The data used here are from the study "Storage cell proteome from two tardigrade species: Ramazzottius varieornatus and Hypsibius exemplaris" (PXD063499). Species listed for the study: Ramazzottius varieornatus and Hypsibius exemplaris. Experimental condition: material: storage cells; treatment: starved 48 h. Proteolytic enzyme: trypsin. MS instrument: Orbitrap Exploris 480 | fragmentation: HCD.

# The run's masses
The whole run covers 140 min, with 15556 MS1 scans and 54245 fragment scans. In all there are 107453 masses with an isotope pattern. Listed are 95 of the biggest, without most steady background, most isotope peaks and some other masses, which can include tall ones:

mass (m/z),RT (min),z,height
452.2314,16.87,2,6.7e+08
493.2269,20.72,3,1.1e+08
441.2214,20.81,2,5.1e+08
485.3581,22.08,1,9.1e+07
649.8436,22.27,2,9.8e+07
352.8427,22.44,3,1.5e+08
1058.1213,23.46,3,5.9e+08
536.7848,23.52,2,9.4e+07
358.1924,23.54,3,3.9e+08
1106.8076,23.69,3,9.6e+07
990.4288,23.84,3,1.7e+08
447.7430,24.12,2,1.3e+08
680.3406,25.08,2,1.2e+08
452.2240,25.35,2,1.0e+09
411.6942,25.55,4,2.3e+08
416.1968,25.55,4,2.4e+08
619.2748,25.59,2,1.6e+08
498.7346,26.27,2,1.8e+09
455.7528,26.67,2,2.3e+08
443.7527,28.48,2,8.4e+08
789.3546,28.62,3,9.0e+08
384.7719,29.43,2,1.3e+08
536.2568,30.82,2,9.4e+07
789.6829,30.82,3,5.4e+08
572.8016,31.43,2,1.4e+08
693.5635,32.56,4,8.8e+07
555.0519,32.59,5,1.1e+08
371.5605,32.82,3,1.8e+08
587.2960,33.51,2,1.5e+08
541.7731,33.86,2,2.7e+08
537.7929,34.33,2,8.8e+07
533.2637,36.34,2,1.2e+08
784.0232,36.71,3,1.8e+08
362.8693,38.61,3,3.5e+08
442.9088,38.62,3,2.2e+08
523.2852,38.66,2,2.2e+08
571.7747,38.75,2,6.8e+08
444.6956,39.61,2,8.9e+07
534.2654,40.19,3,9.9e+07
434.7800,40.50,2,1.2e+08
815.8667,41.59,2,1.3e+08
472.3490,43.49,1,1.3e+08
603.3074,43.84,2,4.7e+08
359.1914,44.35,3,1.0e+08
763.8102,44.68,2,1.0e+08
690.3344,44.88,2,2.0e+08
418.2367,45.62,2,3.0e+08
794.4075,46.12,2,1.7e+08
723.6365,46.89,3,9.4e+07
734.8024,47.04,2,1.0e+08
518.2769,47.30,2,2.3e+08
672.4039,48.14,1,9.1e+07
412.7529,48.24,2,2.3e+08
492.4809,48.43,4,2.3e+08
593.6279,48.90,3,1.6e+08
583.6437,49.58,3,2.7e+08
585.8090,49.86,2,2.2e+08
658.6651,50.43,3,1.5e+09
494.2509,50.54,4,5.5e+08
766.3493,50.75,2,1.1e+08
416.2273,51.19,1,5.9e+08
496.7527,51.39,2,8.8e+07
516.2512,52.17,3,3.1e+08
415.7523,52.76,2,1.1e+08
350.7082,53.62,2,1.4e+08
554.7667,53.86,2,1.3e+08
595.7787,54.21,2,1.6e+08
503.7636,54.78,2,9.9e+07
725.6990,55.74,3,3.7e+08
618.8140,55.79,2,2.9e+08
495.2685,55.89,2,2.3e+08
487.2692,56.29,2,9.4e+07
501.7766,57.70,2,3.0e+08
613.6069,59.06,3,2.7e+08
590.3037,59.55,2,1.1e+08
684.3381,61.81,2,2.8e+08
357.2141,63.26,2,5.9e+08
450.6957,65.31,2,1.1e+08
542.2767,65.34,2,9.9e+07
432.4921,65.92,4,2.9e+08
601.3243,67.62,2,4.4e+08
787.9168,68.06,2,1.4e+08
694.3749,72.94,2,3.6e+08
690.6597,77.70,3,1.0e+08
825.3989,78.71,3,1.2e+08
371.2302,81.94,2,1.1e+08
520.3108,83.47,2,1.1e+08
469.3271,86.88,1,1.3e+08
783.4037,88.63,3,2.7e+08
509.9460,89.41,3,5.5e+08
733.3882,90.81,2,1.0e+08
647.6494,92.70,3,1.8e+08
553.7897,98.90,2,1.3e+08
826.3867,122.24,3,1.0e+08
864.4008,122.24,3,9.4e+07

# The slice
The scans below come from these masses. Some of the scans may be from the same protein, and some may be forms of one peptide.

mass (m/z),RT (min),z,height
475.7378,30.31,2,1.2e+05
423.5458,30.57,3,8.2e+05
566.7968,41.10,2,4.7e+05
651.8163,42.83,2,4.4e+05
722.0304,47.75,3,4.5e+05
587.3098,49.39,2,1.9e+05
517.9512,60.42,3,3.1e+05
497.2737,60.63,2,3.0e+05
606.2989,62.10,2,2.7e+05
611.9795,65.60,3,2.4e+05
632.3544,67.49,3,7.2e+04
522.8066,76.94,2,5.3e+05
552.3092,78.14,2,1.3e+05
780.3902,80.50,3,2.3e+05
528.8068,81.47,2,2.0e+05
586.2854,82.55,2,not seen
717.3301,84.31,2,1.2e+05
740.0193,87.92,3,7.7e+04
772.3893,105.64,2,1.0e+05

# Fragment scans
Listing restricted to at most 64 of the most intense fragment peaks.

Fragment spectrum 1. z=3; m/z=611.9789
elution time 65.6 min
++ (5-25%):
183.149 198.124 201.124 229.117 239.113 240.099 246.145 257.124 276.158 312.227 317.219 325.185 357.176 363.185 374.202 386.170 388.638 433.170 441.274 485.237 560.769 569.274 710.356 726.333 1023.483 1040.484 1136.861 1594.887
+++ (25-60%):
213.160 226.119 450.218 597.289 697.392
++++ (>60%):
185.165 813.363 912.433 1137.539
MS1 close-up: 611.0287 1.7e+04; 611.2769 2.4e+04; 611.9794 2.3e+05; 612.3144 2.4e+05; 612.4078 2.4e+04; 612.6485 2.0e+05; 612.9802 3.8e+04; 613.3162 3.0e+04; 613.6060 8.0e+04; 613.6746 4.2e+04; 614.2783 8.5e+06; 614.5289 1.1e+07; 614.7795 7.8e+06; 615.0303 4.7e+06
Best match: IVVEQQPQVSEFSSEK (near certain)
From: Uncharacterized protein (RvY_17173-1, A0A1D1W188)
Assignments: {"a2": 185.165, "internal-QP-CO": 198.124, "internal-VE-CO": 201.124, "b2": 213.160, "internal-QP": 226.119, "internal-VE": 229.117, "internal-QQ": 257.124, "y2": 276.158, "b3": 312.227, "internal-PQV": 325.185, "internal-VEQ": 357.176, "y3": 363.185, "internal-EQQ": 386.170, "b4": 441.274, "y4": 450.218, "internal-VEQQ": 485.237, "y10-NH3++": 560.769, "y10++": 569.274, "y5": 597.289, "b6": 697.392, "y6": 726.333, "y7": 813.363, "y8": 912.433, "y9-NH3": 1023.483, "y9": 1040.484, "y10": 1137.539}

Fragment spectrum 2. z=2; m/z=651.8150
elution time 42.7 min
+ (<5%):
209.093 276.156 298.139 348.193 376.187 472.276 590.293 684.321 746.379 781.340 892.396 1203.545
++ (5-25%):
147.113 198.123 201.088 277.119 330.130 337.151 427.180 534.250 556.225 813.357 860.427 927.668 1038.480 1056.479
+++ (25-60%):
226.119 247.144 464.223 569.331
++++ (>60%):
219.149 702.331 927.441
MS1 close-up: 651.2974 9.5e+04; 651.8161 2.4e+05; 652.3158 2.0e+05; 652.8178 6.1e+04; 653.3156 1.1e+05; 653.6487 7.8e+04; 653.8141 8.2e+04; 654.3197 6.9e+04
Best match: VFEPQPAEEEK (near certain)
From: Uncharacterized protein (RvY_17173-1, A0A1D1W188)
Assignments: {"y1": 147.113, "internal-PQ-CO": 198.123, "internal-AE": 201.088, "a2": 219.149, "internal-PQ": 226.119, "b2": 247.144, "y2": 276.156, "internal-FE": 277.119, "internal-PAE": 298.139, "internal-AEE": 330.130, "a3": 348.193, "b3": 376.187, "internal-PAEE": 427.180, "y8++": 464.223, "internal-PAEEE": 556.225, "y6-H2O": 684.321, "y6": 702.331, "y7-NH3": 813.357, "y8": 927.441, "y9-H2O": 1038.480, "y9": 1056.479, "y10": 1203.545}

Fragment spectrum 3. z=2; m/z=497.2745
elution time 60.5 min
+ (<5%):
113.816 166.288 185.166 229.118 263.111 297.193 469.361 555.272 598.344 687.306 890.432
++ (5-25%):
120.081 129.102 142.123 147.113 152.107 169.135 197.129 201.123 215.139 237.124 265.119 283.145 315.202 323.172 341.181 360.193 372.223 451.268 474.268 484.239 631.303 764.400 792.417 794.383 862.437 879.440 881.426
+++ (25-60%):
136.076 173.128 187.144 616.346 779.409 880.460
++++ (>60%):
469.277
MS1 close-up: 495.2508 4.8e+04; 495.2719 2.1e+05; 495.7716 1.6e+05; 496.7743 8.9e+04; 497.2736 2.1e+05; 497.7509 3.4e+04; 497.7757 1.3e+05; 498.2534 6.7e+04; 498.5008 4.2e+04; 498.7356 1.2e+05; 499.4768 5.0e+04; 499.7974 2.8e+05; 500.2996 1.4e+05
Best match: LTYFPGPAK (near certain)
From: Uncharacterized protein (RvY_17173-1, A0A1D1W188)
Assignments: {"immonium F": 120.081, "y1-H2O": 129.102, "immonium Y": 136.076, "y1": 147.113, "a2": 187.144, "b2-H2O": 197.129, "y2-NH3": 201.123, "b2": 215.139, "internal-TY-CO": 237.124, "internal-TY": 265.119, "y3-H2O": 297.193, "y3": 315.202, "internal-PGPA": 323.172, "b3-H2O": 360.193, "y4": 372.223, "y5": 469.277, "y6": 616.346, "y7": 779.409, "y8": 880.460}

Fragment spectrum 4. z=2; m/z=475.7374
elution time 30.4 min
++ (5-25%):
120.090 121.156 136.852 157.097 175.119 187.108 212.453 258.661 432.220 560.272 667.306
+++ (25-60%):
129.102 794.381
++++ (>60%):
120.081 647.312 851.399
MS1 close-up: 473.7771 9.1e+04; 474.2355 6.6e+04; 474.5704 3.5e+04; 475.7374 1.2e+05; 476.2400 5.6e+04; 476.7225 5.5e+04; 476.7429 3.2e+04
Best match: VGFSQQER (near certain)
From: NADH-cytochrome b5 reductase (RvY_03918-1, A0A1D1UZ15)
Assignments: {"immonium F": 120.081, "a2": 129.102, "b2": 157.097, "y1": 175.119, "y3": 432.220, "y4": 560.272, "b6": 647.312, "y6": 794.381, "y7": 851.399}

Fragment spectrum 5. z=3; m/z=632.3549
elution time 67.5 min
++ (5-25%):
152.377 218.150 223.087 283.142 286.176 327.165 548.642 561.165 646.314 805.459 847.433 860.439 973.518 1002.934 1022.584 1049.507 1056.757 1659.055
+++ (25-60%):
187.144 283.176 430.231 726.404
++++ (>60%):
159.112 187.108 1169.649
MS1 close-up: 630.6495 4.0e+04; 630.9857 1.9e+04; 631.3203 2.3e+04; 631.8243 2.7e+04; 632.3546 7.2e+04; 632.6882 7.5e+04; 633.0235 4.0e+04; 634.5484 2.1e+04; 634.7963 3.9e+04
Best match: SVVSAPGKPVLTLTDPDAK (very likely)
From: NADH-cytochrome b5 reductase (RvY_03918-1, A0A1D1UZ15)
Assignments: {"a2": 159.112, "b2": 187.108, "y2": 218.150, "internal-PGK": 283.176, "b3": 286.176, "y4": 430.231, "y6": 646.314, "b8": 726.404, "y16++": 805.459, "y8": 860.439, "y9": 973.518, "y11": 1169.649}

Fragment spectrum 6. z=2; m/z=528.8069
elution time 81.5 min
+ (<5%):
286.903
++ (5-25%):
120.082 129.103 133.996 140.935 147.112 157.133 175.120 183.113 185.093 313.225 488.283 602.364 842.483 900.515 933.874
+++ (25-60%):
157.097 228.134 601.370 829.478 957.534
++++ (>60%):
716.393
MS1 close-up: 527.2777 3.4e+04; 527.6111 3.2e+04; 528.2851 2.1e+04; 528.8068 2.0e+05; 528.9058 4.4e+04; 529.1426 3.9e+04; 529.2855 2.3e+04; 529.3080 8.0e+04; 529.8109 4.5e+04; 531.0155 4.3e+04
Best match: VGAIDLEALR (near certain)
From: Glycine cleavage system P protein (RvY_04736-1, A0A1D1UZB3)
Assignments: {"a2": 129.103, "b2": 157.097, "y1": 175.120, "b3": 228.134, "y4": 488.283, "y5": 601.370, "y6": 716.393, "y7": 829.478, "y8": 900.515, "y9": 957.534}

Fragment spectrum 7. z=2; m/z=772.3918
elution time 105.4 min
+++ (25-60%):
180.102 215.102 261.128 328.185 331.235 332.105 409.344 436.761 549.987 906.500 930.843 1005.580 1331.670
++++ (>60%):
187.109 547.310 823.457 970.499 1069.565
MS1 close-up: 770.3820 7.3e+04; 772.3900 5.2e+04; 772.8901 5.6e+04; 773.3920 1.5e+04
Best match: DVLM(+15.99)VM(+15.99)YLSELAK (near certain)
From: Eukaryotic translation initiation factor 3 subunit F (RvY_00646-1, A0A1D1UEE3)
Assignments: {"a2": 187.109, "b2": 215.102, "internal-LM(+15.99)": 261.128, "b3": 328.185, "y3": 331.235, "y5": 547.310, "y7": 823.457, "y8-CH4SO": 906.500, "y8": 970.499, "y9": 1069.565}

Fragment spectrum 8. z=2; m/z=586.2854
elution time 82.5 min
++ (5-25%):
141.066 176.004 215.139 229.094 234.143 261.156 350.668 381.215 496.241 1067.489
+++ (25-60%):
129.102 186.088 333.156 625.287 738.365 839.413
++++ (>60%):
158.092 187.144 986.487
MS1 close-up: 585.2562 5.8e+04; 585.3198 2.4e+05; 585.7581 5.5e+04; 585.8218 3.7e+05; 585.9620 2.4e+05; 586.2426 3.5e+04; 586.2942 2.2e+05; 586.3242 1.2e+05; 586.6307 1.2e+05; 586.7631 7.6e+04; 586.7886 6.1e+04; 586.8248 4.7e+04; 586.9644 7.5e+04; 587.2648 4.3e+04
Best match: NAFTLEDFSK (near certain)
From: Uncharacterized protein (RvY_04827-1, A0A1D1USZ6)
Assignments: {"y1-H2O": 129.102, "a2": 158.092, "b2": 186.088, "internal-TL-CO": 187.144, "internal-TL": 215.139, "y2": 234.143, "b3": 333.156, "y3": 381.215, "y4": 496.241, "y5": 625.287, "y6": 738.365, "y7": 839.413, "y8": 986.487}

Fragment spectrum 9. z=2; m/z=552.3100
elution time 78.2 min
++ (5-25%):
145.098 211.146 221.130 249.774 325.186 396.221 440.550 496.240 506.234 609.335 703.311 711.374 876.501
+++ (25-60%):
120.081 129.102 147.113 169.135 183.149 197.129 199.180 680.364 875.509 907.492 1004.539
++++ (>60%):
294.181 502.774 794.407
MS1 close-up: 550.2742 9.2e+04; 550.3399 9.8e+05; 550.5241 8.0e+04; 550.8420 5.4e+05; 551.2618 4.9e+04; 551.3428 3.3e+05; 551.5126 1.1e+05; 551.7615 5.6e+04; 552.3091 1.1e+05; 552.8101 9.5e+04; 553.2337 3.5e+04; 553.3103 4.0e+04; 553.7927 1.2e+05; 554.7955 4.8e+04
Best match: VPLNALSDFK (near certain)
From: Cytochrome P450 (RvY_19256-1, A0A1D1W8S6)
Assignments: {"immonium F": 120.081, "y1-H2O": 129.102, "y1": 147.113, "a2": 169.135, "internal-PL-CO": 183.149, "b2": 197.129, "internal-PL": 211.146, "y2": 294.181, "internal-PLN": 325.186, "y4": 496.240, "y9++": 502.774, "y6": 680.364, "y7": 794.407, "y8": 907.492, "y9": 1004.539}

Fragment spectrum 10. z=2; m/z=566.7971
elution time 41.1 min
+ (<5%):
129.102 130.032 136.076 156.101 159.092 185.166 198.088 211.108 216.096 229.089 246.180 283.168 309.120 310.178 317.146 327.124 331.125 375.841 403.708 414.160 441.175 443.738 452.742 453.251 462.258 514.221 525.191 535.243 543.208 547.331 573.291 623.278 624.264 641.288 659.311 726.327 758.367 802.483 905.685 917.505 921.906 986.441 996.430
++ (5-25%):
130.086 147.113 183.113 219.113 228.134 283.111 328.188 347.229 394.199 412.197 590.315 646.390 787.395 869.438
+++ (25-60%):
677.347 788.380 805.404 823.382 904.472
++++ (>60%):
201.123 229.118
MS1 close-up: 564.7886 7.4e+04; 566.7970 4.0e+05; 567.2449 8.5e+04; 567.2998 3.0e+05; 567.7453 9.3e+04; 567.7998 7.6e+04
Best match: DLVQSQDTVK (near certain)
From: Uncharacterized protein (RvY_17173-1, A0A1D1W188)
Assignments: {"y1-H2O": 129.102, "y1-NH3": 130.086, "y1": 147.113, "internal-QS-H2O": 198.088, "a2": 201.123, "b2-H2O": 211.108, "internal-QS": 216.096, "internal-VQ": 228.134, "b2": 229.118, "y2": 246.180, "b3-H2O": 310.178, "b3": 328.188, "internal-SQD": 331.125, "y3": 347.229, "y7-H2O++": 394.199, "y8-H2O++": 443.738, "y8++": 452.742, "y4": 462.258, "y5-NH3": 573.291, "y5": 590.315, "y6": 677.347, "y7-H2O": 787.395, "y7-NH3": 788.380, "y7": 805.404, "y8": 904.472}

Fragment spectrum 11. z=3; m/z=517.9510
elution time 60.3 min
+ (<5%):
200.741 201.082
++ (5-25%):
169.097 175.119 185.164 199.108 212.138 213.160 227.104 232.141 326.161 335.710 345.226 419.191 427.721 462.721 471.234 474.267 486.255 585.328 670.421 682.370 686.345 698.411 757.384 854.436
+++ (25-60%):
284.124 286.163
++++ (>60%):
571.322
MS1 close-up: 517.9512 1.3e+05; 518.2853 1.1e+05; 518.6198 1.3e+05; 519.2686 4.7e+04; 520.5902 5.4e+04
Best match: VLKDEIPADPEIGR (near certain)
From: Eukaryotic translation initiation factor 3 subunit F (RvY_00646-1, A0A1D1UEE3)
Assignments: {"internal-PA": 169.097, "y1": 175.119, "a2": 185.164, "internal-PE-CO": 199.108, "b2": 213.160, "internal-PE": 227.104, "y2": 232.141, "internal-PAD": 284.124, "y5++": 286.163, "y3": 345.226, "y8++": 427.721, "y4": 474.267, "internal-LKDE": 486.255, "y5": 571.322, "b5": 585.328, "y6": 686.345, "b6": 698.411, "y7": 757.384, "y8": 854.436}

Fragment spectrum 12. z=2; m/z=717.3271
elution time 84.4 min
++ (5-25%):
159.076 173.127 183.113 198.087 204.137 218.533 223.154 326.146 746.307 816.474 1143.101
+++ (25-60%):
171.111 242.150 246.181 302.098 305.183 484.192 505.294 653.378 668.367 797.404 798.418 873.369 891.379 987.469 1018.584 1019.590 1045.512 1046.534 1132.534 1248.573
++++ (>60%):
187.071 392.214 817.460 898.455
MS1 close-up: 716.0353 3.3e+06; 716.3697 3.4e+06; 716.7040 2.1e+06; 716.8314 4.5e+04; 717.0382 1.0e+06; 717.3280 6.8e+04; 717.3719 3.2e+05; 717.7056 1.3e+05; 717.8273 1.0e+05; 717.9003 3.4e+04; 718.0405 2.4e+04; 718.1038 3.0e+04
Best match: ADDSFTEYLSTGK (near certain)
From: Cytochrome P450 (RvY_19256-1, A0A1D1W8S6)
Assignments: {"a2": 159.076, "b2": 187.071, "y2": 204.137, "b3": 302.098, "y3": 305.183, "y4": 392.214, "y5": 505.294, "y6": 668.367, "y7": 797.404, "y8": 898.455, "y9": 1045.512, "y10": 1132.534}

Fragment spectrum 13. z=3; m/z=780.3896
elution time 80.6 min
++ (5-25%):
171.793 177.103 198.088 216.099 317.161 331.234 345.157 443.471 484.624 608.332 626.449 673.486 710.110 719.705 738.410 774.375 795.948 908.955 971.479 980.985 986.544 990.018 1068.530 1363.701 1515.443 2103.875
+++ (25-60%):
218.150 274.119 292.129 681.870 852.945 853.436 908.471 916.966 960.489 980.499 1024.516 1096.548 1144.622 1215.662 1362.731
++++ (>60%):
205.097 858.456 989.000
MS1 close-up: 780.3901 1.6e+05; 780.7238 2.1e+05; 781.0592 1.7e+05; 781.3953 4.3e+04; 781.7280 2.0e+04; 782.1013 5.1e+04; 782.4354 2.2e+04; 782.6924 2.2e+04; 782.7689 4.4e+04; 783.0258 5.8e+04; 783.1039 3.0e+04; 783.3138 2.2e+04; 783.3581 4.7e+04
Best match: FGSAGSQNDIFAGTKPDSLDIAK (near certain)
From: Uncharacterized protein (RvY_04827-1, A0A1D1USZ6)
Assignments: {"a2": 177.103, "internal-SQ-H2O": 198.088, "b2": 205.097, "internal-SQ": 216.099, "y2": 218.150, "b3-H2O": 274.119, "b3": 292.129, "y3": 331.234, "b4-H2O": 345.157, "y12++": 608.332, "y13++": 681.870, "y14++": 738.410, "y16++": 852.945, "y8": 858.456, "y17++": 916.966, "y18++": 960.489, "y9": 986.544, "y19++": 989.000, "y20++": 1024.516, "y22++": 1096.548, "y11": 1144.622, "y12": 1215.662, "y13": 1362.731}

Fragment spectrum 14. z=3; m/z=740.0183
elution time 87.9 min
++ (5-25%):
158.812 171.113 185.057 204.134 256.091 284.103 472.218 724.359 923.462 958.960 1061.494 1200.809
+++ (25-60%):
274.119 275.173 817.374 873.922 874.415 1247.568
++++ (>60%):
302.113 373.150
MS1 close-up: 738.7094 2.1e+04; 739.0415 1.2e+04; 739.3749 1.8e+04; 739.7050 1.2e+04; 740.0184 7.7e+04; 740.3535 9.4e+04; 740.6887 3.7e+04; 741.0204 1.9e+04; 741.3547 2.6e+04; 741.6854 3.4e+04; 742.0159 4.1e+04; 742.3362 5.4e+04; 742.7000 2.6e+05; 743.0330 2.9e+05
Best match: DWAVIGESLDAHQETYQAGK (very likely)
From: Cytochrome P450 (RvY_19256-1, A0A1D1W8S6)
Assignments: {"internal-AV": 171.113, "y2": 204.134, "a2": 274.119, "y3": 275.173, "b2-H2O": 284.103, "b2": 302.113, "b3": 373.150, "b4": 472.218, "y15++": 817.374, "y16++": 873.922, "y17++": 923.462, "y18++": 958.960, "y9": 1061.494, "y11": 1247.568}

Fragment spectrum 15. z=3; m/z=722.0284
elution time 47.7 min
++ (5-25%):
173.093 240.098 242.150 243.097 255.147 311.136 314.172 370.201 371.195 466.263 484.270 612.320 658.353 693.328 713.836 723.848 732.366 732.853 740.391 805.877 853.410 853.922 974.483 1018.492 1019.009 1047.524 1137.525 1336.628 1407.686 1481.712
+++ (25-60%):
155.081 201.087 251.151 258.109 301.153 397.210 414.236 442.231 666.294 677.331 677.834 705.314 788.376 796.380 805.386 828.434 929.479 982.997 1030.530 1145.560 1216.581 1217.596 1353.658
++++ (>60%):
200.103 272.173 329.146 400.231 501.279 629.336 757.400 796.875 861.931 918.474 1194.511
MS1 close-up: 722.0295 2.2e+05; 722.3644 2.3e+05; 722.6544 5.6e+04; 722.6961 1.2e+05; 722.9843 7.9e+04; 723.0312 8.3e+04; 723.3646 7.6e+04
Best match: AGAELLQQHADTTAQQTGAPR (near certain)
From: Cytochrome P450 (RvY_19256-1, A0A1D1W8S6)
Assignments: {"internal-TA-H2O": 155.081, "internal-TA": 173.093, "b3": 200.103, "internal-AE": 201.087, "internal-GAE-H2O": 240.098, "internal-LQ": 242.150, "y2-NH3": 255.147, "internal-GAE": 258.109, "y2": 272.173, "a4": 301.153, "b4-H2O": 311.136, "internal-AEL": 314.172, "b4": 329.146, "y7-H2O++": 370.201, "internal-GAEL": 371.195, "y4": 400.231, "a5": 414.236, "b5": 442.231, "y5": 501.279, "y6-NH3": 612.320, "y6": 629.336, "y13++": 677.331, "y13++ M+1": 677.834, "y14-NH3++": 732.853, "y7": 757.400, "y15-H2O++": 796.380, "y15-NH3++": 796.875, "y15++": 805.386, "y8": 828.434, "y16-NH3++": 853.410, "y16++": 861.931, "y17++": 918.474, "y9": 929.479, "y18-NH3++": 974.483, "y18++": 982.997, "y10": 1030.530, "y11": 1145.560, "y12": 1216.581, "b12-H2O": 1217.596, "y13": 1353.658, "b14": 1407.686, "y14": 1481.712}

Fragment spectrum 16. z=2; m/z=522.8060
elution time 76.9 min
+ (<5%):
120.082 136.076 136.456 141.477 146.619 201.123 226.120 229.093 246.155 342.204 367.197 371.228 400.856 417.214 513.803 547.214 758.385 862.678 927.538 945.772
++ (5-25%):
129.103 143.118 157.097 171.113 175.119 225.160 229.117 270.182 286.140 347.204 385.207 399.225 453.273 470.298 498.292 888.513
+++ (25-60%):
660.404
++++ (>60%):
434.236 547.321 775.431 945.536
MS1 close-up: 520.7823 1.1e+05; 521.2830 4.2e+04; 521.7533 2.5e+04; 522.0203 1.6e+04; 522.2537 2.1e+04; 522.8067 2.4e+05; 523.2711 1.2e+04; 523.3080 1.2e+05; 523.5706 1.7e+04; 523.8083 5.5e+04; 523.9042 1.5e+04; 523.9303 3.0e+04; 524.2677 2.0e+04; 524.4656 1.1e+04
Best match: VGLDLISTAR (near certain)
From: Eukaryotic translation initiation factor 3 subunit F (RvY_00646-1, A0A1D1UEE3)
Assignments: {"a2": 129.103, "internal-GL-CO": 143.118, "b2": 157.097, "internal-GL": 171.113, "y1": 175.119, "internal-IS": 201.123, "internal-LD": 229.117, "y2": 246.155, "b3": 270.182, "internal-GLD": 286.140, "internal-LDL": 342.204, "y3": 347.204, "b4-H2O": 367.197, "b4": 385.207, "internal-GLDL": 399.225, "y4-NH3": 417.214, "y4": 434.236, "a5": 470.298, "b5": 498.292, "precursor-H2O++": 513.803, "y5": 547.321, "y6": 660.404, "y7": 775.431, "y8": 888.513, "y9": 945.536}

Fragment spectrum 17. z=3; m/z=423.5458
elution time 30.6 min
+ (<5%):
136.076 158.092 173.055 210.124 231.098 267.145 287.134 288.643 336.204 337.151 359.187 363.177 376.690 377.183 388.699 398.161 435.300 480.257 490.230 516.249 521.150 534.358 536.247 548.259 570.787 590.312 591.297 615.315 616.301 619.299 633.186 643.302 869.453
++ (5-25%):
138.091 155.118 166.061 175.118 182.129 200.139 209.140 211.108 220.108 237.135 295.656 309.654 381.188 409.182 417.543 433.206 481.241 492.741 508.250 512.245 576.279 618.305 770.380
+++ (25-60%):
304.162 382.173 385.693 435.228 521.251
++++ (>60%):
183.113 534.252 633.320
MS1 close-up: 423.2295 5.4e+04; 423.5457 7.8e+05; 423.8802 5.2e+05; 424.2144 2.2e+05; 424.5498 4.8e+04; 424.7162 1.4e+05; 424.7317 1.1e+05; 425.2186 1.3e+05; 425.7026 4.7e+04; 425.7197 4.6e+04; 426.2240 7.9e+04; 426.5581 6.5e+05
Best match: QVGDVHVTEER (near certain)
From: Cytochrome P450 (RvY_19256-1, A0A1D1W8S6)
Assignments: {"y1-NH3": 158.092, "internal-GD": 173.055, "y1": 175.118, "a2": 200.139, "internal-VH-CO": 209.140, "b2-H2O": 210.124, "b2-NH3": 211.108, "internal-TE": 231.098, "internal-VH": 237.135, "b3-H2O": 267.145, "y2-NH3": 287.134, "y2": 304.162, "b6-H2O++": 309.654, "internal-VHV": 336.204, "b7-H2O++": 359.187, "y6-H2O++": 376.690, "y6-NH3++": 377.183, "b4-H2O": 382.173, "y6++": 385.693, "internal-GDVH": 409.182, "precursor-H2O+++": 417.543, "y3": 433.206, "y7++": 435.228, "b5-H2O": 481.241, "y8++": 492.741, "y9-H2O++": 512.245, "y9++": 521.251, "y4": 534.252, "y10++": 570.787, "y5-H2O": 615.315, "b6-H2O": 618.305, "y5": 633.320, "y6": 770.380, "y7": 869.453}

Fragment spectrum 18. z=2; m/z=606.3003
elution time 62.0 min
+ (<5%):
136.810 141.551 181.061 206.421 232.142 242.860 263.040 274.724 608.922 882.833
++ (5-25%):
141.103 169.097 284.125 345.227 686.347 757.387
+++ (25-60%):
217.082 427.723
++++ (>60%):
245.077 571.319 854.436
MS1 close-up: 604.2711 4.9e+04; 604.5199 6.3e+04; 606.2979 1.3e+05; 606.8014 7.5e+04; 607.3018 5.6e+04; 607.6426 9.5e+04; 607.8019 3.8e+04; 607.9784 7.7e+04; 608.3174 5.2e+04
Compared with scan 11, the neutral mass is about 340.25 Da lighter. Shared peaks include scan 11's y2, y3, y5, y6, y7, y8 and y8++. Moved by the same mass: that scan's b5 to 245.077 (b2 here).
Best match: DEIPADPEIGR (near certain)
From: Eukaryotic translation initiation factor 3 subunit F (RvY_00646-1, A0A1D1UEE3)
Assignments: {"internal-PA-CO": 141.103, "internal-PA": 169.097, "a2": 217.082, "y2": 232.142, "b2": 245.077, "internal-PAD": 284.125, "y3": 345.227, "y8++": 427.723, "y5": 571.319, "y6": 686.347, "y7": 757.387, "y8": 854.436}

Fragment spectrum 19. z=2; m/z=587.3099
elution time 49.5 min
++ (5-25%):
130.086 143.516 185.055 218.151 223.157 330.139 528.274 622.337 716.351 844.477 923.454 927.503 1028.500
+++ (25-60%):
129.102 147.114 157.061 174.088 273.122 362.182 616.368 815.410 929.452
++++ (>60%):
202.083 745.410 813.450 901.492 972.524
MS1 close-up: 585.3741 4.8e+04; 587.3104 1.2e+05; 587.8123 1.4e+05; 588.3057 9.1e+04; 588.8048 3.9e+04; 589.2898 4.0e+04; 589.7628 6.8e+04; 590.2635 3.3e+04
Best match: NSAGVEAVDIAK (near certain)
From: Glycine cleavage system P protein (RvY_04736-1, A0A1D1UZB3)
Assignments: {"y1-H2O": 129.102, "y1-NH3": 130.086, "y1": 147.114, "a2": 174.088, "b2-NH3": 185.055, "b2": 202.083, "y2": 218.151, "b3": 273.122, "b4": 330.139, "y6": 616.368, "y7": 745.410, "y8": 844.477, "y9": 901.492, "y10": 972.524}

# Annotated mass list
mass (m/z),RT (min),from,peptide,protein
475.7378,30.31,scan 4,VGFSQQER,NADH-cytochrome b5 reductase (A0A1D1UZ15)
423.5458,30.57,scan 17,QVGDVHVTEER,Cytochrome P450 (A0A1D1W8S6)
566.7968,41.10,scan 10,DLVQSQDTVK,Uncharacterized protein (A0A1D1W188)
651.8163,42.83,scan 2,VFEPQPAEEEK,Uncharacterized protein (A0A1D1W188)
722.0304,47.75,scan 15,AGAELLQQHADTTAQQTGAPR,Cytochrome P450 (A0A1D1W8S6)
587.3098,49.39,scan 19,NSAGVEAVDIAK,Glycine cleavage system P protein (A0A1D1UZB3)
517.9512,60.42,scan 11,VLKDEIPADPEIGR,Eukaryotic translation initiation factor 3 subunit F (A0A1D1UEE3)
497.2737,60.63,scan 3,LTYFPGPAK,Uncharacterized protein (A0A1D1W188)
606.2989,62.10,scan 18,DEIPADPEIGR,Eukaryotic translation initiation factor 3 subunit F (A0A1D1UEE3)
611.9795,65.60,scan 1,IVVEQQPQVSEFSSEK,Uncharacterized protein (A0A1D1W188)
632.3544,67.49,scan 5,SVVSAPGKPVLTLTDPDAK,NADH-cytochrome b5 reductase (A0A1D1UZ15)
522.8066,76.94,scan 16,VGLDLISTAR,Eukaryotic translation initiation factor 3 subunit F (A0A1D1UEE3)
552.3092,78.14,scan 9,VPLNALSDFK,Cytochrome P450 (A0A1D1W8S6)
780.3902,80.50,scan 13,FGSAGSQNDIFAGTKPDSLDIAK,Uncharacterized protein (A0A1D1USZ6)
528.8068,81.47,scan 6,VGAIDLEALR,Glycine cleavage system P protein (A0A1D1UZB3)
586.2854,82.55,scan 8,NAFTLEDFSK,Uncharacterized protein (A0A1D1USZ6)
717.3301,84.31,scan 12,ADDSFTEYLSTGK,Cytochrome P450 (A0A1D1W8S6)
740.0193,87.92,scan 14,DWAVIGESLDAHQETYQAGK,Cytochrome P450 (A0A1D1W8S6)
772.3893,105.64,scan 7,DVLM(+15.99)VM(+15.99)YLSELAK,Eukaryotic translation initiation factor 3 subunit F (A0A1D1UEE3)

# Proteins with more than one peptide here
- Scans 1, 2, 3 and 10: 4 peptides of Uncharacterized protein (RvY_17173-1, A0A1D1W188). These scans cover residues 20-45, 88-98 and 420-428 of its 943 residues.
- Scans 4 and 5: 2 peptides of NADH-cytochrome b5 reductase (RvY_03918-1, A0A1D1UZ15). These scans cover residues 45-63 and 312-319 of its 322 residues.
- Scans 6 and 19: 2 peptides of Glycine cleavage system P protein (RvY_04736-1, A0A1D1UZB3). These scans cover residues 728-737 and 925-936 of its 1076 residues.
- Scans 7, 11, 16 and 18: 4 peptides of Eukaryotic translation initiation factor 3 subunit F (RvY_00646-1, A0A1D1UEE3). These scans cover residues 192-201, 238-251 and 278-290 of its 304 residues.
- Scans 8 and 13: 2 peptides of Uncharacterized protein (RvY_04827-1, A0A1D1USZ6). These scans cover residues 226-258 of its 435 residues.
- Scans 9, 12, 14, 15 and 17: 5 peptides of Cytochrome P450 (RvY_19256-1, A0A1D1W8S6). These scans cover residues 11-21, 99-119, 245-257, 317-326 and 387-406 of its 645 residues.